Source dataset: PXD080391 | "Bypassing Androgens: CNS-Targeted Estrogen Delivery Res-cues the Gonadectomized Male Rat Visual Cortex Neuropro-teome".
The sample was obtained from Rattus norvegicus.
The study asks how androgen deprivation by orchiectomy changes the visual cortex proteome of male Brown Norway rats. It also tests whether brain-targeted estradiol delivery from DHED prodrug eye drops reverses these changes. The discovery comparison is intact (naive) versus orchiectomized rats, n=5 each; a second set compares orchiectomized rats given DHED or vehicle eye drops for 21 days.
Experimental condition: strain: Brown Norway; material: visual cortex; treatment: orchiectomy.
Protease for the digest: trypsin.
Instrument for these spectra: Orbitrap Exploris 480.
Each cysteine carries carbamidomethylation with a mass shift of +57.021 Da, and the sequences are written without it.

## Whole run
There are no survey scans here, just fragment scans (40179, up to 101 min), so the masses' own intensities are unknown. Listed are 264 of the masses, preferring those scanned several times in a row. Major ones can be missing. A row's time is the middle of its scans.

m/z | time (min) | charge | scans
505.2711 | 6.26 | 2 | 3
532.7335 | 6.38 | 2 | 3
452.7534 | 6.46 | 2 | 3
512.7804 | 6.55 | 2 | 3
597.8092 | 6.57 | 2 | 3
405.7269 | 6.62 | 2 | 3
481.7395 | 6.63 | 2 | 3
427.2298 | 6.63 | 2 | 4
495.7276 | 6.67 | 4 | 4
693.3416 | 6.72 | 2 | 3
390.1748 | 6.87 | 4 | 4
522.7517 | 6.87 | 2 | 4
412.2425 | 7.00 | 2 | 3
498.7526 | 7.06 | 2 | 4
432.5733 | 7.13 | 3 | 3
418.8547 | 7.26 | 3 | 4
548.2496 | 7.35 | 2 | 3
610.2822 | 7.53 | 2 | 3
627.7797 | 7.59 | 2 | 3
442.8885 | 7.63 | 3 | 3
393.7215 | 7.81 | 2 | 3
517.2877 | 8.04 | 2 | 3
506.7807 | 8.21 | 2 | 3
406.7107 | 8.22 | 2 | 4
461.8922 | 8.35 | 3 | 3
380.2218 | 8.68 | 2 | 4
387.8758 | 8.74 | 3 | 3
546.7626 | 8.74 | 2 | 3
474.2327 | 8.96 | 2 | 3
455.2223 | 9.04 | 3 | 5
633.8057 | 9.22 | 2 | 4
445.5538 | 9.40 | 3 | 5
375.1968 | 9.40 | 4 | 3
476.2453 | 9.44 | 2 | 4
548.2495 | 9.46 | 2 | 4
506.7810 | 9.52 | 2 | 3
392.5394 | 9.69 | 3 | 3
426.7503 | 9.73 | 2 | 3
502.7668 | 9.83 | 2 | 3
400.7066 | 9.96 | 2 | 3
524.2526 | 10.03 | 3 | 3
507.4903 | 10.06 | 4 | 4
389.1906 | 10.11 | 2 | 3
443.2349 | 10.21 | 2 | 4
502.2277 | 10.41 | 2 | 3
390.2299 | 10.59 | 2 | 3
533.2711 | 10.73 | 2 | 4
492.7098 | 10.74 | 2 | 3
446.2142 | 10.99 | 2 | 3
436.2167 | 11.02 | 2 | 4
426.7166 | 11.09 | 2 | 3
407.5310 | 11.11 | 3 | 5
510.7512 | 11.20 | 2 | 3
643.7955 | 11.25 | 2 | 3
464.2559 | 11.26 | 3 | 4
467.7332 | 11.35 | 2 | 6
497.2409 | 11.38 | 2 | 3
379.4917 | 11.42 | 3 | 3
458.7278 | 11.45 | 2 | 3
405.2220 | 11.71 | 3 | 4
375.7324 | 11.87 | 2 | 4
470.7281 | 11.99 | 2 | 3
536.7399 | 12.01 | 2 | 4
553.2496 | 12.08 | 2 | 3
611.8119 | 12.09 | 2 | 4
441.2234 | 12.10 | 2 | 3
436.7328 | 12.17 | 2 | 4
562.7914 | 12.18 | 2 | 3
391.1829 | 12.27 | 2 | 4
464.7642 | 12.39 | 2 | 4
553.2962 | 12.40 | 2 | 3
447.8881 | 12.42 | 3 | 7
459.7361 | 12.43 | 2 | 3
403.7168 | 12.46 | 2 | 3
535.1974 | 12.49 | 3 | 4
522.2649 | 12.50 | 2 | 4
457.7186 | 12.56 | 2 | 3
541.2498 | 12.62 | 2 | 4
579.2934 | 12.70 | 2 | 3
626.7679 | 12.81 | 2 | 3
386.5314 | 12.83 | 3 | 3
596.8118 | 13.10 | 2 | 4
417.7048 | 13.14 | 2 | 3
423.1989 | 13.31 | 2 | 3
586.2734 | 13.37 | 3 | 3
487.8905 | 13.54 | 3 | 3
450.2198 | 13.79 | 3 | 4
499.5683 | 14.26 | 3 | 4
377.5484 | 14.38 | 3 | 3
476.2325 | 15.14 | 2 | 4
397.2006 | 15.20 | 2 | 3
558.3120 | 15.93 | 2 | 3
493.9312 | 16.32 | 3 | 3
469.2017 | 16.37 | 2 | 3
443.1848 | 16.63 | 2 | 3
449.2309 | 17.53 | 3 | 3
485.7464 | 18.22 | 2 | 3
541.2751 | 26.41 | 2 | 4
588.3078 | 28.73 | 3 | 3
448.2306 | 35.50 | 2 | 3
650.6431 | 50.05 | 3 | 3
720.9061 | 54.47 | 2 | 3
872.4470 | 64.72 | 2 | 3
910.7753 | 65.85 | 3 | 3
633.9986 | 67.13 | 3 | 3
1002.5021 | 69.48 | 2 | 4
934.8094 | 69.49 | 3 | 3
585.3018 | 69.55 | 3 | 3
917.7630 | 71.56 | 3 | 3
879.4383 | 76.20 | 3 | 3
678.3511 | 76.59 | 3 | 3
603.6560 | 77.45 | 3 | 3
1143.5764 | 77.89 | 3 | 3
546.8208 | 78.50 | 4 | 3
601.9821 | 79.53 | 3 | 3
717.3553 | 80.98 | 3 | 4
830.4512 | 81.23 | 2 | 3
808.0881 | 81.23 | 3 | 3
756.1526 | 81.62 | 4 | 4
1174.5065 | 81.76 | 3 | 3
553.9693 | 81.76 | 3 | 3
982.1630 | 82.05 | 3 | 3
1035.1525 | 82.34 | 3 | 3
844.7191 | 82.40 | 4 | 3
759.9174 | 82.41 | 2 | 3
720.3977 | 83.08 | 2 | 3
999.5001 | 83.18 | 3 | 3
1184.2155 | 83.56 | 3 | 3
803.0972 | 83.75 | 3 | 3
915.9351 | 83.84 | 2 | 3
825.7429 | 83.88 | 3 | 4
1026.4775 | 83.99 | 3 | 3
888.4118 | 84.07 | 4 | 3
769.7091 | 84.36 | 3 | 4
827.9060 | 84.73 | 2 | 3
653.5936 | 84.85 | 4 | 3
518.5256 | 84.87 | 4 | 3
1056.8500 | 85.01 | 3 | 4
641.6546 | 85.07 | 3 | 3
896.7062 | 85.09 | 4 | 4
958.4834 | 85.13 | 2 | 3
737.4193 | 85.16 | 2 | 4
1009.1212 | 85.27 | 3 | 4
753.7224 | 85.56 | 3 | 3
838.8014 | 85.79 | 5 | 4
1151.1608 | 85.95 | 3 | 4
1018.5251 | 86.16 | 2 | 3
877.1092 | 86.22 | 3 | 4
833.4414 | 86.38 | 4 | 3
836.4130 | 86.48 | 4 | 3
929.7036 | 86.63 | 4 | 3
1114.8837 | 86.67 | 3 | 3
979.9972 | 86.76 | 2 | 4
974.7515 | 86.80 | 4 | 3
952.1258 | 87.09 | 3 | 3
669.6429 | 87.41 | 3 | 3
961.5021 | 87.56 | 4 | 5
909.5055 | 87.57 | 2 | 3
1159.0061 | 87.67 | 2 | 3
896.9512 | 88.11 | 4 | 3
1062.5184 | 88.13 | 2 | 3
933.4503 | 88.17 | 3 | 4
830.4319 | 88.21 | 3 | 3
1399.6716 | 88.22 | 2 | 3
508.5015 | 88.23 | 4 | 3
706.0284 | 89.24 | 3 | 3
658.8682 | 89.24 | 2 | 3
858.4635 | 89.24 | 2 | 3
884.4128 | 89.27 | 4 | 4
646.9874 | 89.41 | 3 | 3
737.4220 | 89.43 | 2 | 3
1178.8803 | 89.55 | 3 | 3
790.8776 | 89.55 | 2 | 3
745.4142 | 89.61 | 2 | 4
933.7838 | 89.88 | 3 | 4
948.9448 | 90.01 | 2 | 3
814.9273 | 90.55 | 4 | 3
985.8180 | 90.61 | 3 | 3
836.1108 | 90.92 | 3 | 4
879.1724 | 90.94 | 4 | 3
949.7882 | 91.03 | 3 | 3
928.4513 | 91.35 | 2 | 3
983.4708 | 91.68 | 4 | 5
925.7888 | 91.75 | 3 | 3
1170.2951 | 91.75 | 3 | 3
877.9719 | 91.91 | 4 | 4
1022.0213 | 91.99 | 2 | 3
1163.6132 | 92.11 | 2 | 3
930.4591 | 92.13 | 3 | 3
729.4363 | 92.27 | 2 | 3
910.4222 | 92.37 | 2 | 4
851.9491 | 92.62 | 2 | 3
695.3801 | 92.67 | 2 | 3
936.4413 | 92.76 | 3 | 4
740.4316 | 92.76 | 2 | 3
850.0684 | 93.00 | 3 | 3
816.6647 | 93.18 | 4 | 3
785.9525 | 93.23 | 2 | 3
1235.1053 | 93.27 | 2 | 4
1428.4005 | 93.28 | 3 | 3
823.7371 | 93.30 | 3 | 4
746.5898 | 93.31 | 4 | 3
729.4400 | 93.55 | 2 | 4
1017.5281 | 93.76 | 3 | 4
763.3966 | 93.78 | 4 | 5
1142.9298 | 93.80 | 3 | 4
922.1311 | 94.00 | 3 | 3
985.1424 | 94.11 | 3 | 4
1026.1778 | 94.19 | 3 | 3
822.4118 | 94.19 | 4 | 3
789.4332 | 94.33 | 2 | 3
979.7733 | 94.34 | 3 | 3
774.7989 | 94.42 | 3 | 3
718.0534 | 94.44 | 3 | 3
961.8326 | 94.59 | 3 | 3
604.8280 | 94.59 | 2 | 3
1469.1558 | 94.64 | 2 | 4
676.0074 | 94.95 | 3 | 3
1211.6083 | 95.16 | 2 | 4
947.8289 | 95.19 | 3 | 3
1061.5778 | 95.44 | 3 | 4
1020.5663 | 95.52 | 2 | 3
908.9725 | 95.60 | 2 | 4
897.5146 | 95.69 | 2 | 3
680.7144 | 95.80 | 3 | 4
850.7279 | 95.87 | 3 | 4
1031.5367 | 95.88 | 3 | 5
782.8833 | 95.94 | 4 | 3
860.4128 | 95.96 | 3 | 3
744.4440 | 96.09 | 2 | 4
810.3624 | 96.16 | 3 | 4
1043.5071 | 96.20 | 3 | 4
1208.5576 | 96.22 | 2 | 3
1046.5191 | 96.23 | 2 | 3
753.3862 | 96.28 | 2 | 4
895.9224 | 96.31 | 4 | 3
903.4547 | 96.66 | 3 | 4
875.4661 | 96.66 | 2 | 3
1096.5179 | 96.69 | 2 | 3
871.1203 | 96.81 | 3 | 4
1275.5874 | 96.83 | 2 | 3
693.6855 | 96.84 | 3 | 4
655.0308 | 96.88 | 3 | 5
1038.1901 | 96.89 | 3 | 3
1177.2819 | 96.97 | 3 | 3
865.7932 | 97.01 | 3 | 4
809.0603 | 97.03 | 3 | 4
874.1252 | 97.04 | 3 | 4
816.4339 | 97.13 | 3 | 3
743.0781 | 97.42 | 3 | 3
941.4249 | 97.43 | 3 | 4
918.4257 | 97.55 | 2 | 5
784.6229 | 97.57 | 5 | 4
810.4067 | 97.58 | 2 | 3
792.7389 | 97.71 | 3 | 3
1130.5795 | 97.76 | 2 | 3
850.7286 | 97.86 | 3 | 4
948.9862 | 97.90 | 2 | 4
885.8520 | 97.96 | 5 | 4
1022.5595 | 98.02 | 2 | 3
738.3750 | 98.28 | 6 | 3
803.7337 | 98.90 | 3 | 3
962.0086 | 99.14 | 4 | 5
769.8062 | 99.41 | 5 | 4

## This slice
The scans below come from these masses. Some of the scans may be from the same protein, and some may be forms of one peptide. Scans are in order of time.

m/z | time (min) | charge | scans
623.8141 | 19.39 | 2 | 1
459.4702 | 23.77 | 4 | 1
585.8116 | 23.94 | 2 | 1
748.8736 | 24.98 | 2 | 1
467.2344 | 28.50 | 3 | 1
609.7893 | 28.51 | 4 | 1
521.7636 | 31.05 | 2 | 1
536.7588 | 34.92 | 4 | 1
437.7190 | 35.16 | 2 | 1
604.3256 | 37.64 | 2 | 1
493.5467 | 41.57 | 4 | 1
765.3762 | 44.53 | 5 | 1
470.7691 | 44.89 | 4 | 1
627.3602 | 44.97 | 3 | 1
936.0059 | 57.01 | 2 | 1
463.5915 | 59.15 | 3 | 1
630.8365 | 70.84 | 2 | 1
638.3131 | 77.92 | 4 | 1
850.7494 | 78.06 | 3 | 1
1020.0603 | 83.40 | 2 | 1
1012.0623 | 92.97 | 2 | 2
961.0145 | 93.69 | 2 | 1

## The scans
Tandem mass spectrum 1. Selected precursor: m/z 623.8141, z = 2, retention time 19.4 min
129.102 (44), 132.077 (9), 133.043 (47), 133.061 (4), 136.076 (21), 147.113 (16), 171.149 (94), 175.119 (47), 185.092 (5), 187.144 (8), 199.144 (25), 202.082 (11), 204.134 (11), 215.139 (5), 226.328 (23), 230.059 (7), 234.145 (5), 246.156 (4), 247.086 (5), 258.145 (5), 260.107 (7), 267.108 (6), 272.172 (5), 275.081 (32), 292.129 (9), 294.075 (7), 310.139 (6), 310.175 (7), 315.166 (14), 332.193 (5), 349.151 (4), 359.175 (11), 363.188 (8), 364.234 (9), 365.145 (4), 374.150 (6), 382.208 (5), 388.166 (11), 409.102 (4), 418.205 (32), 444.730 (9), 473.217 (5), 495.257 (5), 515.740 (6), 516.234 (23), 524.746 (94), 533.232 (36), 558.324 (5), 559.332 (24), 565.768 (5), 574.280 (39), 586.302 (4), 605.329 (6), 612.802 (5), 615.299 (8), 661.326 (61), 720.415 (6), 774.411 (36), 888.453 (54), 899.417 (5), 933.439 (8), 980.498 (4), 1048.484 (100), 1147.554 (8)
Top hit: VVCNLKDNER [near certain]
Peaks accounted for: 133.043 = imm C(cam) | 171.149 = a2 | 175.119 = y1 | 199.144 = b2 | 247.086 = int(CN-CO) | 260.107 = int(VC) | 275.081 = int(CN) | 359.175 = b3 | 374.150 = int(VCN) | 388.166 = int(CNL) | 418.205 = y3 | 444.730 = y7++ | 473.217 = b4 | 515.740 = y8-H2O++ | 516.234 = y8-NH3++ | 524.746 = y8++ | 533.232 = y4 | 565.768 = y9-NH3++ | 574.280 = y9++ | 586.302 = b5 | 615.299 = p-NH3++ | 661.326 = y5 | 774.411 = y6 | 888.453 = y7 | 1048.484 = y8 | 1147.554 = y9

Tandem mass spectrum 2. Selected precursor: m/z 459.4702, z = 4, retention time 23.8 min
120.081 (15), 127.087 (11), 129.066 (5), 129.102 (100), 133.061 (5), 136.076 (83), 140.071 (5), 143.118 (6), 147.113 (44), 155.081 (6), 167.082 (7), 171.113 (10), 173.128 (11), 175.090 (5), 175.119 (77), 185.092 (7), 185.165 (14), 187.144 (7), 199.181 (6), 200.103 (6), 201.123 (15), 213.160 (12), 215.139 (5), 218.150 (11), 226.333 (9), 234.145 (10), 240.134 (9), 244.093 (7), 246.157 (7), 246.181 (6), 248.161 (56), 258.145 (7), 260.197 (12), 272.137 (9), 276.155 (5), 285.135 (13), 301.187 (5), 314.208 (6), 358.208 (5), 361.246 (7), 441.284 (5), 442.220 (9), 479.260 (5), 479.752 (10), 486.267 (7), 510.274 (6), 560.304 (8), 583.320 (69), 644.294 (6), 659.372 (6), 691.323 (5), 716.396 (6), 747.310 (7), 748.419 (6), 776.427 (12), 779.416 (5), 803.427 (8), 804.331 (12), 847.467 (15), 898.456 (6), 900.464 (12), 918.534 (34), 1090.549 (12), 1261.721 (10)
Top hit: AMENGEIDQASEEKKR [very likely]
Peaks accounted for: 175.090 = a2 | 175.119 = y1 | 479.260 = y8-H2O++ | 479.752 = y8-NH3++ | 776.427 = y6 | 847.467 = y7 | 1090.549 = y9

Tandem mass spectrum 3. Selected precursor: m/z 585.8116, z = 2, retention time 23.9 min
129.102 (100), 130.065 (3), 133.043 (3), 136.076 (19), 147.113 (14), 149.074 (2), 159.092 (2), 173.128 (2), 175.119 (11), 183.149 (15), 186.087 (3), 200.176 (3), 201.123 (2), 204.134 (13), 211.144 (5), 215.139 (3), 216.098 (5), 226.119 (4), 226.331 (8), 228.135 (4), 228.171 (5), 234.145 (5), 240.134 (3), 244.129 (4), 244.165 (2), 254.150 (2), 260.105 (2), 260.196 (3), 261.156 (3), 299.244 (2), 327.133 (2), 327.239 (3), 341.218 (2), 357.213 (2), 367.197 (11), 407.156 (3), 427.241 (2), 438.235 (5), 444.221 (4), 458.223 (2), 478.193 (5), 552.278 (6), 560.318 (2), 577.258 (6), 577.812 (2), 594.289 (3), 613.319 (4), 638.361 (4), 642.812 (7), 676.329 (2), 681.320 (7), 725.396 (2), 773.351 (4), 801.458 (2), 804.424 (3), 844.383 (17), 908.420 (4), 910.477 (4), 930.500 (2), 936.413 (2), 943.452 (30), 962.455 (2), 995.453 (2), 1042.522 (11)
Top hit: KVVYENAYGK [near certain]
Peaks accounted for: 129.102 = y1-H2O | 136.076 = imm Y | 147.113 = y1 | 200.176 = a2 | 204.134 = y2 | 211.144 = b2-NH3 | 228.171 = b2 | 299.244 = a3 | 327.239 = b3 | 367.197 = y3 | 407.156 = int(YEN) | 438.235 = y4 | 478.193 = int(YENA) | 552.278 = y5 | 681.320 = y6 | 804.424 = b7 | 844.383 = y7 | 943.452 = y8 | 1042.522 = y9

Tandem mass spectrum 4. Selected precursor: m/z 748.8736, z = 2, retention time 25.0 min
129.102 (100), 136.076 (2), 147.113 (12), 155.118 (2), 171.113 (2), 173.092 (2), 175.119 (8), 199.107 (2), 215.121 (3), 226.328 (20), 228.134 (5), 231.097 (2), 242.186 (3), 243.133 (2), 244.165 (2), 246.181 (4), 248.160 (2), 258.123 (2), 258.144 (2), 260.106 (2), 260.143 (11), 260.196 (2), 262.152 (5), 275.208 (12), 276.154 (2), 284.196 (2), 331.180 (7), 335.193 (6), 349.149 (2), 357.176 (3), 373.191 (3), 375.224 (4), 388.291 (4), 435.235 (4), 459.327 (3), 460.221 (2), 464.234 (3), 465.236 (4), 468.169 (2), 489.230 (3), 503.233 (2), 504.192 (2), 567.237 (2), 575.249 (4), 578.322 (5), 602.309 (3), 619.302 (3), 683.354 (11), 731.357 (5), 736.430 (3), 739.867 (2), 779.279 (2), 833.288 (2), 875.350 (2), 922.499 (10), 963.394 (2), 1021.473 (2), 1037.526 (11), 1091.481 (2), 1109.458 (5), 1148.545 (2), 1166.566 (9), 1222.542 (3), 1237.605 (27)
Top hit: MKAEDGENYAIKK [near certain]
Peaks accounted for: 129.102 = y1-H2O | 136.076 = imm Y | 147.113 = y1 | 260.143 = b2 | 275.208 = y2 | 331.180 = b3 | 349.149 = int(NYA) | 388.291 = y3 | 459.327 = y4 | 460.221 = b4 | 575.249 = b5 | 619.302 = y11++ | 683.354 = y12++ | 736.430 = y6 | 739.867 = p-H2O++ | 875.350 = b8 | 922.499 = y8 | 1037.526 = y9 | 1109.458 = b10 | 1166.566 = y10 | 1222.542 = b11 | 1237.605 = y11

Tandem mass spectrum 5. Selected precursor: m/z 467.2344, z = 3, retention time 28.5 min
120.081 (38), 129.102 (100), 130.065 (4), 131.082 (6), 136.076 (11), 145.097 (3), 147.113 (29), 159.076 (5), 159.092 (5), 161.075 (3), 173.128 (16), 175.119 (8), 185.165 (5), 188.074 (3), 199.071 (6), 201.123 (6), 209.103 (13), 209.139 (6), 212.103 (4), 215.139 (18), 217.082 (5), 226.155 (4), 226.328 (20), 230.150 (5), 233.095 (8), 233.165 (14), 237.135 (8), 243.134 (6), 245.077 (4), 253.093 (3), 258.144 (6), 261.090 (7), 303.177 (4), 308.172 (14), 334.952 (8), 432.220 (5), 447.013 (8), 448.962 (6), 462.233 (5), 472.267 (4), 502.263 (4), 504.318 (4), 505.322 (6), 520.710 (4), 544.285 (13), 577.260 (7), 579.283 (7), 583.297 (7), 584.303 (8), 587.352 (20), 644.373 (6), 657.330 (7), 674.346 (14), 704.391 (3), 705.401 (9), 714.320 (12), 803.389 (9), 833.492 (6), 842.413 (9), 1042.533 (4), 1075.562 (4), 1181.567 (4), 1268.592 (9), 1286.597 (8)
Top hit: LEDTVKHDWEK [near certain]
Peaks accounted for: 129.102 = y1-H2O | 147.113 = y1 | 159.092 = imm W | 215.139 = a2 | 243.134 = b2 | 258.144 = y2-H2O | 462.233 = y3 | 577.260 = y4 | 579.283 = y9++ | 714.320 = y5 | 842.413 = y6 | 1042.533 = y8 | 1268.592 = y10-H2O | 1286.597 = y10

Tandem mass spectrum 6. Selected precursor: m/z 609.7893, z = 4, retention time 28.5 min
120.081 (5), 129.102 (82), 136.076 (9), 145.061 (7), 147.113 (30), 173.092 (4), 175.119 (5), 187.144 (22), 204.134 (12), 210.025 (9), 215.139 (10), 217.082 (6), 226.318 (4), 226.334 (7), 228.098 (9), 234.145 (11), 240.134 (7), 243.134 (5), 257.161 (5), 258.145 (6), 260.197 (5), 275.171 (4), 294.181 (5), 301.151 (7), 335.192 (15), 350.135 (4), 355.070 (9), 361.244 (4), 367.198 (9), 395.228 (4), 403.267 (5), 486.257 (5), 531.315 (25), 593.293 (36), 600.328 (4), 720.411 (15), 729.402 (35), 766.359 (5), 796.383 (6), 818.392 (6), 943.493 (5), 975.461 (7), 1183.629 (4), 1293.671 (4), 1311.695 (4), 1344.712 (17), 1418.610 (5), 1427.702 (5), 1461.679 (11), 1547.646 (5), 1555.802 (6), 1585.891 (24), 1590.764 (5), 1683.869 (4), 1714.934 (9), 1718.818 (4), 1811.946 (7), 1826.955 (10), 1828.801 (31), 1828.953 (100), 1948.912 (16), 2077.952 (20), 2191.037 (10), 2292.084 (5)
Top hit: GSTIETEQKEDRSEDAEPVTSK [near certain]
Peaks accounted for: 129.102 = y1-H2O | 145.061 = b2 | 147.113 = y1 | 228.098 = b3-H2O | 234.145 = y2 | 335.192 = y3 | 531.315 = y5 | 975.461 = y9 | 1461.679 = b13 | 1590.764 = y14 | 1718.818 = y15 | 1948.912 = y17 | 2077.952 = y18 | 2191.037 = y19 | 2292.084 = y20

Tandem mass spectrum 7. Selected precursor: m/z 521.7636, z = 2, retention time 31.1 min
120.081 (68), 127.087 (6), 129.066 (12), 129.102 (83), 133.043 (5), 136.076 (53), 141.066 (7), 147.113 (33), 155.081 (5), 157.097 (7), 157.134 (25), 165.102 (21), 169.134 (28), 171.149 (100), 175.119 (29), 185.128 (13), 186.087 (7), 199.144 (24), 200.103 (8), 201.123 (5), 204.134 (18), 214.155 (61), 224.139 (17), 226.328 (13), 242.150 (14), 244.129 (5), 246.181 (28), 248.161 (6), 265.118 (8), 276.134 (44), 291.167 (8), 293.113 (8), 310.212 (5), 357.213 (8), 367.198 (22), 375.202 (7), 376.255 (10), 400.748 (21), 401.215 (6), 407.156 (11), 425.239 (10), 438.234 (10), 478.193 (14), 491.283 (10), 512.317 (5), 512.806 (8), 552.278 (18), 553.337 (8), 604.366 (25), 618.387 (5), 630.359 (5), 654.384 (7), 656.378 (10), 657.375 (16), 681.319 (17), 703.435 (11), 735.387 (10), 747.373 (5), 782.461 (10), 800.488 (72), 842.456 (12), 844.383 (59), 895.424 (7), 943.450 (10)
Relative to scan 3, this peptide measures about 128.10 Da lighter. The peaks in common include that scan's y1, y2, y3, y4, y5, y6, y7 and y8. Shifted by that mass: scan 3's b3 to 199.144 (b2 here).
Top hit: VVYENAYGK [near certain]
Peaks accounted for: 129.102 = y1-H2O | 136.076 = imm Y | 147.113 = y1 | 171.149 = a2 | 199.144 = b2 | 204.134 = y2 | 367.198 = y3 | 407.156 = int(YEN) | 438.234 = y4 | 478.193 = int(YENA) | 552.278 = y5 | 681.319 = y6 | 844.383 = y7 | 943.450 = y8
Likely also present: QLPVLDKTK, 2+, precursor 521.32. Ions: 242.150 = b2 | 248.161 = y2 | 376.255 = y3 | 491.283 = y4 | 604.366 = y5 | 703.435 = y6 | 800.488 = y7

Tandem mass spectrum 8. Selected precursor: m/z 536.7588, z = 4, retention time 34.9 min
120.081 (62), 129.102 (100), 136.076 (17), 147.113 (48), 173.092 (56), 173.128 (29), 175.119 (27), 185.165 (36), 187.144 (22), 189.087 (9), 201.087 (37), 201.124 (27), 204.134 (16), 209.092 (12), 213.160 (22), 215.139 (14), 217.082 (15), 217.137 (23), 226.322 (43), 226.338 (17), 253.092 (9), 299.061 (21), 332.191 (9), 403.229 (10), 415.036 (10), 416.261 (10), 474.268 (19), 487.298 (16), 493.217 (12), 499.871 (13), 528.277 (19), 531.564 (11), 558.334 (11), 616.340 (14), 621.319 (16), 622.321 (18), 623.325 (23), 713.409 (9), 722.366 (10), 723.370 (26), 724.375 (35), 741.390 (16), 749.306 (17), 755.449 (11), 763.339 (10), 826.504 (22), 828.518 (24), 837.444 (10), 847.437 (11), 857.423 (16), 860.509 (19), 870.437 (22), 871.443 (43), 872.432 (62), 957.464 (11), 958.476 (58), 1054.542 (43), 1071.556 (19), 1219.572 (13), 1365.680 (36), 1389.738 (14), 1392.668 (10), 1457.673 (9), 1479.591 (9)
Top hit: unassigned

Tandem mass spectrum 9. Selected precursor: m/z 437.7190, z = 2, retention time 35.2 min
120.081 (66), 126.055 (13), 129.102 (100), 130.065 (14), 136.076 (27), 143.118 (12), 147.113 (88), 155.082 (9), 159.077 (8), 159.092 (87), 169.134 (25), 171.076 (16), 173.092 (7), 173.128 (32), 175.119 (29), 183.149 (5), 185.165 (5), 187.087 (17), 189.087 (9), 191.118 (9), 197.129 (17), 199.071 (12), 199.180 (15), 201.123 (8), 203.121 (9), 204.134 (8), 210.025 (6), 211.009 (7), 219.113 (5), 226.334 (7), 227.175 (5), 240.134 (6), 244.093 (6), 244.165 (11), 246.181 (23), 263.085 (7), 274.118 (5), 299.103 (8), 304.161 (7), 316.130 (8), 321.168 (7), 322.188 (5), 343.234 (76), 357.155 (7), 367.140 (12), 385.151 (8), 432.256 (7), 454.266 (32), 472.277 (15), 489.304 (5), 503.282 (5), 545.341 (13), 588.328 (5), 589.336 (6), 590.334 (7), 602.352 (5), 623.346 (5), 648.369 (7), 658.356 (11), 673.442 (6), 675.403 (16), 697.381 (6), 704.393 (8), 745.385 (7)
Top hit: ESWEPVK [near certain]
Peaks accounted for: 129.102 = y1-H2O | 147.113 = y1 | 159.092 = imm W | 189.087 = a2 | 199.071 = b2-H2O | 246.181 = y2 | 321.168 = y5-NH3++ | 343.234 = y3 | 385.151 = b3-H2O | 454.266 = y4-H2O | 472.277 = y4 | 658.356 = y5 | 745.385 = y6

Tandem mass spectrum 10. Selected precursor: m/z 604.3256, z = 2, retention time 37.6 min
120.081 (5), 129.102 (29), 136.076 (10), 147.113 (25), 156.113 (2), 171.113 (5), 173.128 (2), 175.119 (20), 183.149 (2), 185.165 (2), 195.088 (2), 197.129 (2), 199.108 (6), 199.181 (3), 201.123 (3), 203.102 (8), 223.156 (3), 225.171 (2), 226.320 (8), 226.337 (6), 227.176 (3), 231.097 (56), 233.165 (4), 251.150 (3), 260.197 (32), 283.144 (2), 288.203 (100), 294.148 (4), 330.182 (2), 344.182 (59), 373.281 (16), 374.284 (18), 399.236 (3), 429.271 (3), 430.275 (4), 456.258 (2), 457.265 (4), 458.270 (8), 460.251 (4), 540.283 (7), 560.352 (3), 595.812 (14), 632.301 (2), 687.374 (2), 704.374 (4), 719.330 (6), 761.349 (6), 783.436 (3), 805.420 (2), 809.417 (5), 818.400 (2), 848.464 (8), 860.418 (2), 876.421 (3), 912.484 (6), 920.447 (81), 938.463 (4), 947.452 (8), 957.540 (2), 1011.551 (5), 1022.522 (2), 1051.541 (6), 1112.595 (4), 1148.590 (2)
Top hit: RLEAAYTDLR [near certain]
Peaks accounted for: 136.076 = imm Y | 175.119 = y1 | 288.203 = y2 | 399.236 = b3 | 595.812 = p-NH3++ | 704.374 = b6 | 805.420 = b7 | 809.417 = y7 | 920.447 = b8 | 938.463 = y8 | 1051.541 = y9
Likely also present: AKTDHGAEIVYKSPVVSGDTSPR, 4+, precursor 604.31. Ions: 460.251 = y4 | 632.301 = y6 | 719.330 = y7 | 818.400 = y8 | 1022.522 = b10

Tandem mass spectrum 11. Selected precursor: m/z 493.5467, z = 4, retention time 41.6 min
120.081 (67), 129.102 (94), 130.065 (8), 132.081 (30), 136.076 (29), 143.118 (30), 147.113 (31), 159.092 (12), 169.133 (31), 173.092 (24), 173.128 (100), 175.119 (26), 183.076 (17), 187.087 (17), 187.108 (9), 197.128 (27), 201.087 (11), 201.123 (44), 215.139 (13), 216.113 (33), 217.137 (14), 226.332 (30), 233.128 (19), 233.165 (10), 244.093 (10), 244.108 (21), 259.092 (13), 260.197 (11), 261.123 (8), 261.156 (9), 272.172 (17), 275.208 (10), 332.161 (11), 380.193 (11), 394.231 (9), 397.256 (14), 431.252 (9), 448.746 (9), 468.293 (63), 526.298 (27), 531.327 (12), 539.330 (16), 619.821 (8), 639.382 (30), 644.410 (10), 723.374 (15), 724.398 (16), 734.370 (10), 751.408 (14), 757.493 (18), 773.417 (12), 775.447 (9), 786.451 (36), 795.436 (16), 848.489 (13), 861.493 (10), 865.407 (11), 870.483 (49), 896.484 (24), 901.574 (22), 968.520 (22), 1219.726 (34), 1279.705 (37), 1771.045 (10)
Top hit: SLVAHRVPLKPYAAPVPR [very likely]
Peaks accounted for: 136.076 = imm Y | 173.128 = a2 | 175.119 = y1 | 201.123 = b2 | 272.172 = y2 | 332.161 = int(PYA) | 468.293 = y4 | 539.330 = y5 | 870.483 = y8 | 1771.045 = y16
Likely also present: EAFLEHLK, 2+, precursor 493.77. Ions: 147.113 = y1 | 201.087 = b2 | 260.197 = y2 | 397.256 = y3 | 526.298 = y4 | 639.382 = y5 | 786.451 = y6

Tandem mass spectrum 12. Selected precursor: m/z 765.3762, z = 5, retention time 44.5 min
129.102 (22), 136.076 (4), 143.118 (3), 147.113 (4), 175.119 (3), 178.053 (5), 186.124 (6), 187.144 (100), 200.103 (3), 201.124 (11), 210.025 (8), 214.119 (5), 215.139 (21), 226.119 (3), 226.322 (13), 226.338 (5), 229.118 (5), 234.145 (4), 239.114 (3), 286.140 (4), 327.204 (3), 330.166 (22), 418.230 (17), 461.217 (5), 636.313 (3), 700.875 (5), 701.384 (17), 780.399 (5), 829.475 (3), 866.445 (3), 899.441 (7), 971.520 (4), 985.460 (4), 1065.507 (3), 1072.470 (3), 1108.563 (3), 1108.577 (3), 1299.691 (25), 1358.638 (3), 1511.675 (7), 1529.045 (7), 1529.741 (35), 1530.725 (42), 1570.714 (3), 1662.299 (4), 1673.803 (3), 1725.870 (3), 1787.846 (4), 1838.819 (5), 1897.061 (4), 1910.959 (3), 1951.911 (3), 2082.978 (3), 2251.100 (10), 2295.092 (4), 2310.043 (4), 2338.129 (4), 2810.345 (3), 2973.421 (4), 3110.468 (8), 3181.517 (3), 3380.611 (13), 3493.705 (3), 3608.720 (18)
Top hit: TIDLGAAAHYTGDKASPDQNASTHTPQSSAKPSVPSSK [near certain]
Peaks accounted for: 129.102 = y1-H2O | 136.076 = imm Y | 147.113 = y1 | 187.144 = a2 | 200.103 = int(GAA) | 201.124 = int(ID-CO) | 214.119 = int(AAA) | 215.139 = b2 | 226.119 = int(PQ) | 229.118 = int(ID) | 234.145 = y2 | 239.114 = int(TH) | 286.140 = int(DLG) | 330.166 = b3 | 418.230 = y4 | 700.875 = y14++ | 701.384 = y7 | 829.475 = y8 | 1299.691 = y13 | 1662.299 = y33++ | 1725.870 = y17 | 1910.959 = y19 | 2251.100 = y22 | 2338.129 = y23 | 2810.345 = y28 | 2973.421 = y29 | 3110.468 = y30 | 3181.517 = y31 | 3380.611 = y34 | 3493.705 = y35 | 3608.720 = y36

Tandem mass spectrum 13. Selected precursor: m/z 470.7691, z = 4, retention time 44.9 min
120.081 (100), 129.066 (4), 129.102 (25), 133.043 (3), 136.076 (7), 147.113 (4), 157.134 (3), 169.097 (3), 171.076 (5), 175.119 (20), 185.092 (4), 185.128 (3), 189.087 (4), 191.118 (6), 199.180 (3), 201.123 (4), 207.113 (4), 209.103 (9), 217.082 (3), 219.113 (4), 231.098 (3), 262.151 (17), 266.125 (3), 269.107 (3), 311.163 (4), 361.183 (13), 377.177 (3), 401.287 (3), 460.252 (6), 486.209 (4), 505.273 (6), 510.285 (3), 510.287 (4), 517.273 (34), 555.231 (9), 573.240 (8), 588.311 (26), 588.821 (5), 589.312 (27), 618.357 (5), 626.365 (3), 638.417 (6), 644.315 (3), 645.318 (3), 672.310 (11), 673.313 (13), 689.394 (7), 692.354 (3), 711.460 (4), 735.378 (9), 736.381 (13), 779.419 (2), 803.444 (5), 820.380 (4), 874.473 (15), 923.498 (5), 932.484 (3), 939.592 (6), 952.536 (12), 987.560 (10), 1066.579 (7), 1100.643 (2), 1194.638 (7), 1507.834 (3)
Top hit: KLMHQAALLGQALKDSR [near certain]
Peaks accounted for: 169.097 = y4+++ | 175.119 = y1 | 262.151 = y2 | 311.163 = b5-NH3++ | 377.177 = y3 | 505.273 = y4 | 510.285 = b4 | 618.357 = y5 | 689.394 = y6 | 692.354 = b6-NH3 | 874.473 = y8 | 987.560 = y9 | 1100.643 = y10 | 1507.834 = y14

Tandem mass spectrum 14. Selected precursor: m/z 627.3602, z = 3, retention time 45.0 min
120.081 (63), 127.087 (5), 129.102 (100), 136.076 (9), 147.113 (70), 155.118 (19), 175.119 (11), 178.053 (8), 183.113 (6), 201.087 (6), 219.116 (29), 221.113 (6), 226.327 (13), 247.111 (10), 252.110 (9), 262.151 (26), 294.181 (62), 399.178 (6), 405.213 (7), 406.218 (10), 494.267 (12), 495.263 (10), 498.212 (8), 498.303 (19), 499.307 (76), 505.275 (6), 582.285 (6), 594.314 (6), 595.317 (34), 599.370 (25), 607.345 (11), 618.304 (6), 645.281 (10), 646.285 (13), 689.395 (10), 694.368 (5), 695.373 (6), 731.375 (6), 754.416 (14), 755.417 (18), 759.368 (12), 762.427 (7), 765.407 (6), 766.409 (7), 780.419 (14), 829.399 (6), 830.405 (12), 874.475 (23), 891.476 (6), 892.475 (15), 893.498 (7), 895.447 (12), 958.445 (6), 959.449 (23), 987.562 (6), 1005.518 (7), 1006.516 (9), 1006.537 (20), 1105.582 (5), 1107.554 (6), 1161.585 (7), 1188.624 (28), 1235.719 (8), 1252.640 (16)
Same neutral mass as scan 13, in a different charge state and at about the same time. Shared peaks include scan 13's y1, y2, y4, y6, y8 and y9.
Top hit: KLMHQAALLGQALKDSR [very likely]
Peaks accounted for: 175.119 = y1 | 262.151 = y2 | 505.275 = y4 | 689.395 = y6 | 754.416 = y14++ | 780.419 = b7 | 874.475 = y8 | 893.498 = b8 | 987.562 = y9
Likely also present: M(+15.99)VNHFIAEFK, 2+, precursor 626.31. Ions: 147.113 = y1 | 247.111 = b2 | 294.181 = y2 | 498.212 = b4 | 607.345 = y5 | 645.281 = b5 | 829.399 = b7 | 891.476 = y7 | 958.445 = b8 | 1005.518 = y8

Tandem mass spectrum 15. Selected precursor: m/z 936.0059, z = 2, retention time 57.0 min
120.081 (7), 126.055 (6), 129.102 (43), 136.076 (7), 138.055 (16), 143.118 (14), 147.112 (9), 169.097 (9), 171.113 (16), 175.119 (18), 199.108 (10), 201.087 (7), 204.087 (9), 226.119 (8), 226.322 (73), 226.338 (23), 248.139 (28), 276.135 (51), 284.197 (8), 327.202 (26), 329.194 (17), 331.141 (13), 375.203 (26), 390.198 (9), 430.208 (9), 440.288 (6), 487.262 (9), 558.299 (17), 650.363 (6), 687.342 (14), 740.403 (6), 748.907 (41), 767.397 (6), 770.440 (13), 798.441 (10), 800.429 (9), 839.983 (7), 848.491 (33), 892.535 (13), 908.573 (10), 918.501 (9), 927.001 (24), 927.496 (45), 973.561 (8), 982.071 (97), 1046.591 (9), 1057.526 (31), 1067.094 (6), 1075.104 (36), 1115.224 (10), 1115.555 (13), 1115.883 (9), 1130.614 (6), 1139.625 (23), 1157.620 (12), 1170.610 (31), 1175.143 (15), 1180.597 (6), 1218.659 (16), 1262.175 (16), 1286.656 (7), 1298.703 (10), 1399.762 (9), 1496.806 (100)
Top hit: QFVPTKIEQIEAGTPGR [near certain]
Peaks accounted for: 120.081 = imm F | 171.113 = int(PT-CO) | 175.119 = y1 | 199.108 = int(PT) | 201.087 = int(EA) | 248.139 = a2 | 276.135 = b2 | 327.202 = int(PTK) | 329.194 = y3 | 375.203 = b3 | 440.288 = int(PTKI) | 487.262 = y5 | 558.299 = y6 | 687.342 = y7 | 748.907 = y14++ | 798.441 = y15++ | 800.429 = y8 | 927.001 = p-H2O++ | 927.496 = p-NH3++ | 1057.526 = y10 | 1170.610 = y11 | 1298.703 = y12 | 1399.762 = y13 | 1496.806 = y14

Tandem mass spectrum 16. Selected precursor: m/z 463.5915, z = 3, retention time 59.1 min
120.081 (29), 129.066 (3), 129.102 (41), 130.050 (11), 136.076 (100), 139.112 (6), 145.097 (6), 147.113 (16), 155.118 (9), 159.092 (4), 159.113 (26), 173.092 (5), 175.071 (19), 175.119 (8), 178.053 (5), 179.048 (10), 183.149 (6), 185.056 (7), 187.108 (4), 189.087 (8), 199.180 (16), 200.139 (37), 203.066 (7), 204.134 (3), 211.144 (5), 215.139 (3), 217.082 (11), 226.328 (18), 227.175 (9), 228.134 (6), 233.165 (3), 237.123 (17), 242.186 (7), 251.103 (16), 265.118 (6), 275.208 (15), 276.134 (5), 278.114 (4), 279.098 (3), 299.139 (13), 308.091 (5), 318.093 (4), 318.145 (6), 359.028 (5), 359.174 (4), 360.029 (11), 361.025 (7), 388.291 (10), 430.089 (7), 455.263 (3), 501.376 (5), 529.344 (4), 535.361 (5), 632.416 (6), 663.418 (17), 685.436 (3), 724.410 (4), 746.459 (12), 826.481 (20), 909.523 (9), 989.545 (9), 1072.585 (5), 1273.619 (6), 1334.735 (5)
Top hit: NIATYYGAFIKK [near certain]
Peaks accounted for: 120.081 = imm F | 129.102 = y1-H2O | 136.076 = imm Y | 147.113 = y1 | 200.139 = a2 | 228.134 = b2 | 275.208 = y2 | 276.134 = int(GAF) | 388.291 = y3 | 535.361 = y4 | 663.418 = y6 | 826.481 = y7 | 989.545 = y8 | 1072.585 = y9-H2O
Likely also present: DSDYYNMLLKK, 3+, precursor 463.90. Ions: 203.066 = b2 | 318.093 = b3 | 501.376 = y4 | 632.416 = y5 | 746.459 = y6 | 909.523 = y7

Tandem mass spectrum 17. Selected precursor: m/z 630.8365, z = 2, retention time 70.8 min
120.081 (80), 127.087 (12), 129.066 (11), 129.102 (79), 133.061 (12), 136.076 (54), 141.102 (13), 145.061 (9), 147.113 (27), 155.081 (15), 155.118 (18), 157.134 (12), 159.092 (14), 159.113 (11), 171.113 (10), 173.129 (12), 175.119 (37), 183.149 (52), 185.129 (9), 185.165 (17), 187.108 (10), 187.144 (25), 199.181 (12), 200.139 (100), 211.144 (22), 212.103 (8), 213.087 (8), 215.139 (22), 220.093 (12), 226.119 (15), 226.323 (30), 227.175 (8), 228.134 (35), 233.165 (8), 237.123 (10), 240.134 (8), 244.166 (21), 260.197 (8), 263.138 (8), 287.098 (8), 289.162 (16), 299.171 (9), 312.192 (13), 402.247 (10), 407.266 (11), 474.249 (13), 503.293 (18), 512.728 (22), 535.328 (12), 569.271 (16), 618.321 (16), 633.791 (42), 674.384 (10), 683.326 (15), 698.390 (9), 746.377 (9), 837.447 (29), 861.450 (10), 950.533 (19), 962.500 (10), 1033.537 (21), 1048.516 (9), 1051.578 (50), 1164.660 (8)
Compared with scan 16, the neutral mass is about 128.09 Da lighter. Recurring here: scan 16's b2 and y1. Shifted by that mass: that scan's y3 to 260.197 (y2 here), y4 to 407.266 (y3 here), y6 to 535.328 (y5 here), y7 to 698.390 (y6 here), y8 to 861.450 (y7 here).
Top hit: NIATYYGAFIK [near certain]
Peaks accounted for: 120.081 = imm F | 129.102 = y1-H2O | 136.076 = imm Y | 147.113 = y1 | 200.139 = a2 | 228.134 = b2 | 260.197 = y2 | 299.171 = b3 | 407.266 = y3 | 535.328 = y5 | 698.390 = y6 | 861.450 = y7 | 962.500 = y8 | 1033.537 = y9

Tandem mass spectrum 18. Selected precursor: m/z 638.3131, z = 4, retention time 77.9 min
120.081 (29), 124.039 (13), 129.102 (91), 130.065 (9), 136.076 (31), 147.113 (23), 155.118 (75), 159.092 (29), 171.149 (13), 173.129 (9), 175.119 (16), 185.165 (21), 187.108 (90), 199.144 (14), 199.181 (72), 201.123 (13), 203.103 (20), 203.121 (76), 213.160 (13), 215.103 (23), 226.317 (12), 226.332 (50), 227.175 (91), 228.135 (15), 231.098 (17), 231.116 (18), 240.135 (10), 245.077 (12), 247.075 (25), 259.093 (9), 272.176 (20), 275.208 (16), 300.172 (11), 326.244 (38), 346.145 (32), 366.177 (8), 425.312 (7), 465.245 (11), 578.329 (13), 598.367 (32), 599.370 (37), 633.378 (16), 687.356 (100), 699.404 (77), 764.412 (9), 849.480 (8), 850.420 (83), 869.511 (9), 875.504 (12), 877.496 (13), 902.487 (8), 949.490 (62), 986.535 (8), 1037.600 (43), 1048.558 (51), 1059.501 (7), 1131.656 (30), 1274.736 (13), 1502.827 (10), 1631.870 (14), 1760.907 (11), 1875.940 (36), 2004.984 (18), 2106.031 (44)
Top hit: VMDVTEDEEEEIKQEINMLKK [near certain]
Peaks accounted for: 129.102 = y1-H2O | 147.113 = y1 | 203.121 = a2 | 231.116 = b2 | 275.208 = y2 | 346.145 = b3 | 633.378 = y5 | 875.504 = y7 | 986.535 = y8-NH3 | 1131.656 = y9 | 1502.827 = y12 | 1631.870 = y13 | 1760.907 = y14 | 1875.940 = y15 | 2004.984 = y16 | 2106.031 = y17
Likely also present: LLVVYPWTQR, 2+, precursor 637.87. Ions: 175.119 = y1 | 227.175 = b2 | 326.244 = b3 | 425.312 = b4 | 687.356 = y5 | 850.420 = y6 | 949.490 = y7 | 1048.558 = y8

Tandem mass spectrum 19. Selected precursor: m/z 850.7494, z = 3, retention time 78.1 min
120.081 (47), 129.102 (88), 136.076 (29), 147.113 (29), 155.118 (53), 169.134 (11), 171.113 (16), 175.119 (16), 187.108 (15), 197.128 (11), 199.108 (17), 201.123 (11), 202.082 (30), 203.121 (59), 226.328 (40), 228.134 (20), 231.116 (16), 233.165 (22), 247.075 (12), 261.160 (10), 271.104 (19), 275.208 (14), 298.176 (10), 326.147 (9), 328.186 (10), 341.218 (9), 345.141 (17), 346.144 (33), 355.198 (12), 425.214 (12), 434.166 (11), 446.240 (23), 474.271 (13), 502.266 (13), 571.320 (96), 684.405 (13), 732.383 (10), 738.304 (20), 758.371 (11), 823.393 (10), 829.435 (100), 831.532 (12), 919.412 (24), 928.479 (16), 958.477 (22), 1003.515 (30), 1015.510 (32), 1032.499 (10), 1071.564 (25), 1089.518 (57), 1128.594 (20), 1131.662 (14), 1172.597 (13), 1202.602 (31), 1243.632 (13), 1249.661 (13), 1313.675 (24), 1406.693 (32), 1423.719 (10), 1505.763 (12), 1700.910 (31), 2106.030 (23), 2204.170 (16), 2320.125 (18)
Same neutral mass as scan 18, at another charge and at about the same time. Recurring here: scan 18's b2, b3, y1, y2, y9 and y17.
Top hit: VMDVTEDEEEEIKQEINMLKK [very likely]
Peaks accounted for: 129.102 = y1-H2O | 147.113 = y1 | 203.121 = a2 | 231.116 = b2 | 275.208 = y2 | 346.144 = b3 | 1131.662 = y9 | 2106.030 = y17 | 2320.125 = y19

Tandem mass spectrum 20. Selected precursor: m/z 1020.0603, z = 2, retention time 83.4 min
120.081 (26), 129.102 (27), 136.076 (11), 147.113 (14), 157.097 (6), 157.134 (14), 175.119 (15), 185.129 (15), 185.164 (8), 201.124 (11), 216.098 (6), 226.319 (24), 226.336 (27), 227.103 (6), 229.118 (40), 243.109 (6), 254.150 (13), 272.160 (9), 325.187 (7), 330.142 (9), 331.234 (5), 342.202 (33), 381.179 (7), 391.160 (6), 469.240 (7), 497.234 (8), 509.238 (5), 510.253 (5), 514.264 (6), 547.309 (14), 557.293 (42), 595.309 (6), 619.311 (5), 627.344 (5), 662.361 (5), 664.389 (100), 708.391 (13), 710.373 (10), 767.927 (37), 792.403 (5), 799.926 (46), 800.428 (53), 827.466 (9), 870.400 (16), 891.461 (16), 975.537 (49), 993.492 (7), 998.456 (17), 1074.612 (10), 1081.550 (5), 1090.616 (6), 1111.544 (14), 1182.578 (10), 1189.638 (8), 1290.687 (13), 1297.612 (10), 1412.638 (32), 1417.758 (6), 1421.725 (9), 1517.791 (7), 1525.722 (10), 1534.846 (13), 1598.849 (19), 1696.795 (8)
Top hit: VELVPPTLGEIPTAIQSM(+15.99)K [very likely]
Peaks accounted for: 129.102 = y1-H2O | 147.113 = y1 | 201.124 = a2 | 229.118 = b2 | 342.202 = b3 | 381.179 = y3 | 509.238 = y4 | 767.927 = y15-CH4SO++ | 799.926 = y15++ | 800.428 = y15++ M+1 | 827.466 = y8-CH4SO | 891.461 = y8 | 1534.846 = y15-CH4SO | 1598.849 = y15

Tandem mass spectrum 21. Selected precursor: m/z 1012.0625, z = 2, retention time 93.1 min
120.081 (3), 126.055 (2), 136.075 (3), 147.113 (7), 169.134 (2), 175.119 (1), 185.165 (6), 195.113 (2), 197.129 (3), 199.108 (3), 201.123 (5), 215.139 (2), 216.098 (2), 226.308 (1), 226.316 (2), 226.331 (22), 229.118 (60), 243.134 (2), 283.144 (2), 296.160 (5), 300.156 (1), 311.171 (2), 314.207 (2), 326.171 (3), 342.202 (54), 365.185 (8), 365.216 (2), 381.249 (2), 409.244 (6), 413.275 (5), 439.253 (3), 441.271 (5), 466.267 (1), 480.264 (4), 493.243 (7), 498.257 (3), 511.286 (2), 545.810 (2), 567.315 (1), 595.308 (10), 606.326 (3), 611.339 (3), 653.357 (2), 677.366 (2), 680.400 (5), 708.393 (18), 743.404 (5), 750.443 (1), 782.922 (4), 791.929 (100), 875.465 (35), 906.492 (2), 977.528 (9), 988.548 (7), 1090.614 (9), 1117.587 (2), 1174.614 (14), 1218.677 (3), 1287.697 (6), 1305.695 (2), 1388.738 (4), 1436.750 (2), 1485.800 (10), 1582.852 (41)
Relative to scan 20, this peptide measures about 16.00 Da lighter. The peaks in common include scan 20's b2, b3 and y1. Shifted by that mass, divided by the ion's charge: scan 20's y3 to 365.185, y4 to 493.243, y8 to 875.465, y15 to 1582.852, y15++ to 791.929.
Top hit: VELVPPTLGEIPTAIQSMK [near certain]
Peaks accounted for: 147.113 = y1 | 169.134 = int(VP-CO) | 195.113 = int(PP) | 197.129 = int(VP) | 199.108 = int(PT) | 201.123 = a2 | 215.139 = int(TL) | 216.098 = int(QS) | 229.118 = b2 | 243.134 = int(EL) | 296.160 = int(PPT) | 300.156 = int(LGE) | 314.207 = a3 | 342.202 = b3 | 365.185 = y3 | 409.244 = int(PPTL) | 413.275 = a4 | 439.253 = int(ELVP) | 441.271 = b4 | 466.267 = int(PPTLG) | 493.243 = y4 | 498.257 = int(PTLGE) | 511.286 = int(PTAIQ) | 595.308 = int(PPTLGE) | 606.326 = y5 | 611.339 = int(PTLGEI) | 677.366 = y6 | 743.404 = y14++ | 782.922 = y15-H2O++ | 791.929 = y15++ | 875.465 = y8 | 988.548 = y9 | 1117.587 = y10 | 1174.614 = y11 | 1287.697 = y12 | 1388.738 = y13 | 1485.800 = y14 | 1582.852 = y15

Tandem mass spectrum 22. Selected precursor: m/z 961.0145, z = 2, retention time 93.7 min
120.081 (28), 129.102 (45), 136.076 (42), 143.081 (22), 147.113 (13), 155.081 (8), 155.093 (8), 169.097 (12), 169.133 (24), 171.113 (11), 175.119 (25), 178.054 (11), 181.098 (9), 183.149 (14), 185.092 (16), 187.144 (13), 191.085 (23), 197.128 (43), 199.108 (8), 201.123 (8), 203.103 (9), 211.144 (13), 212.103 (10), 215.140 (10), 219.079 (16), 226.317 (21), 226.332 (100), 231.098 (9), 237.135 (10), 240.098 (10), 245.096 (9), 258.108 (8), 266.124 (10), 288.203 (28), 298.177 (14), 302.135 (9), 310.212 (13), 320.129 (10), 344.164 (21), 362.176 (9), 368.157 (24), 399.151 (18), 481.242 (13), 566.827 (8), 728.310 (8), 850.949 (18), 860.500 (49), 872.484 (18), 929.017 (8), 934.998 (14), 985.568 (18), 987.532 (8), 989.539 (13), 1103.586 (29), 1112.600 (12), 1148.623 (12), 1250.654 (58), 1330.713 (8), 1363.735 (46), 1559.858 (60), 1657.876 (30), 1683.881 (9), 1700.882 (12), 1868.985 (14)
Top hit: ITM(+15.99)PVIFNEPLSFLQR [near certain]
Peaks accounted for: 120.081 = imm F | 175.119 = y1 | 187.144 = a2 | 197.128 = b2-H2O | 215.140 = b2 | 298.177 = b3-CH4SO | 310.212 = int(PVI) | 344.164 = b3-H2O | 362.176 = b3 | 860.500 = y7 | 929.017 = p-CH4SO++ | 989.539 = y8 | 1103.586 = y9 | 1250.654 = y10 | 1363.735 = y11 | 1559.858 = y13

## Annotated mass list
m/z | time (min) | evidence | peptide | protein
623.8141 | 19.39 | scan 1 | VVCNLKDNER | a variant or close relative of Txnrd1
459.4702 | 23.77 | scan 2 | AMENGEIDQASEEKKR | Osbpl1a
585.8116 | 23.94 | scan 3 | KVVYENAYGK | Txnrd1
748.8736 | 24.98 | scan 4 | MKAEDGENYAIKK | Tbca
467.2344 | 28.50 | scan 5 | LEDTVKHDWEK | Txnrd1
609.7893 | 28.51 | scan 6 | GSTIETEQKEDRSEDAEPVTSK | Enah
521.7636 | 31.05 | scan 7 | VVYENAYGK | Txnrd1
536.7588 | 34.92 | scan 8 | no label | -
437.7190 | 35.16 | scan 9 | ESWEPVK | a variant or close relative of Cadps
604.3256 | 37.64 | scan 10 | RLEAAYTDLR | Tbca
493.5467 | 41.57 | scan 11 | SLVAHRVPLKPYAAPVPR | Mink1
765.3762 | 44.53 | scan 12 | TIDLGAAAHYTGDKASPDQNASTHTPQSSAKPSVPSSK | Clint1
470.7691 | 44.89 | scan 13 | KLMHQAALLGQALKDSR | Txnrd1
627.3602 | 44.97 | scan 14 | KLMHQAALLGQALKDSR | Txnrd1
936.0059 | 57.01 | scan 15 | QFVPTKIEQIEAGTPGR | Txnrd1
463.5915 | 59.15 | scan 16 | NIATYYGAFIKK | Mink1
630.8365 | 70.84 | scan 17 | NIATYYGAFIK | Mink1
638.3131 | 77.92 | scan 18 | VMDVTEDEEEEIKQEINMLKK | Mink1
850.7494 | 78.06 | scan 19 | VMDVTEDEEEEIKQEINMLKK | Mink1
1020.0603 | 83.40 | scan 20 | VELVPPTLGEIPTAIQSM(+15.99)K | Atp5mg
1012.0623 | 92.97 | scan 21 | VELVPPTLGEIPTAIQSMK | Atp5mg
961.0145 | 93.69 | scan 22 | ITM(+15.99)PVIFNEPLSFLQR | Osbpl1a

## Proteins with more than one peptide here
- Scans 1, 3, 5, 7, 13, 14 and 15: 6 peptides of Thioredoxin reductase 1, cytoplasmic (Txnrd1, O89049) or of its close relatives.
- Scans 2 and 22: 2 peptides of Oxysterol-binding protein-related protein 1 (Osbpl1a, Q8K4M9). These scans cover residues 564-579 and 880-895 of its 950 residues.
- Scans 4 and 10: 2 peptides of Tubulin-specific chaperone A (Tbca, Q6PEC1). These scans cover residues 40-52 and 70-79 of its 108 residues.
- Scans 11, 16, 17, 18 and 19: 4 peptides of Misshapen-like kinase 1 (Mink1, F1LP90). These scans cover residues 55-75, 81-92 and 582-599 of its 1336 residues.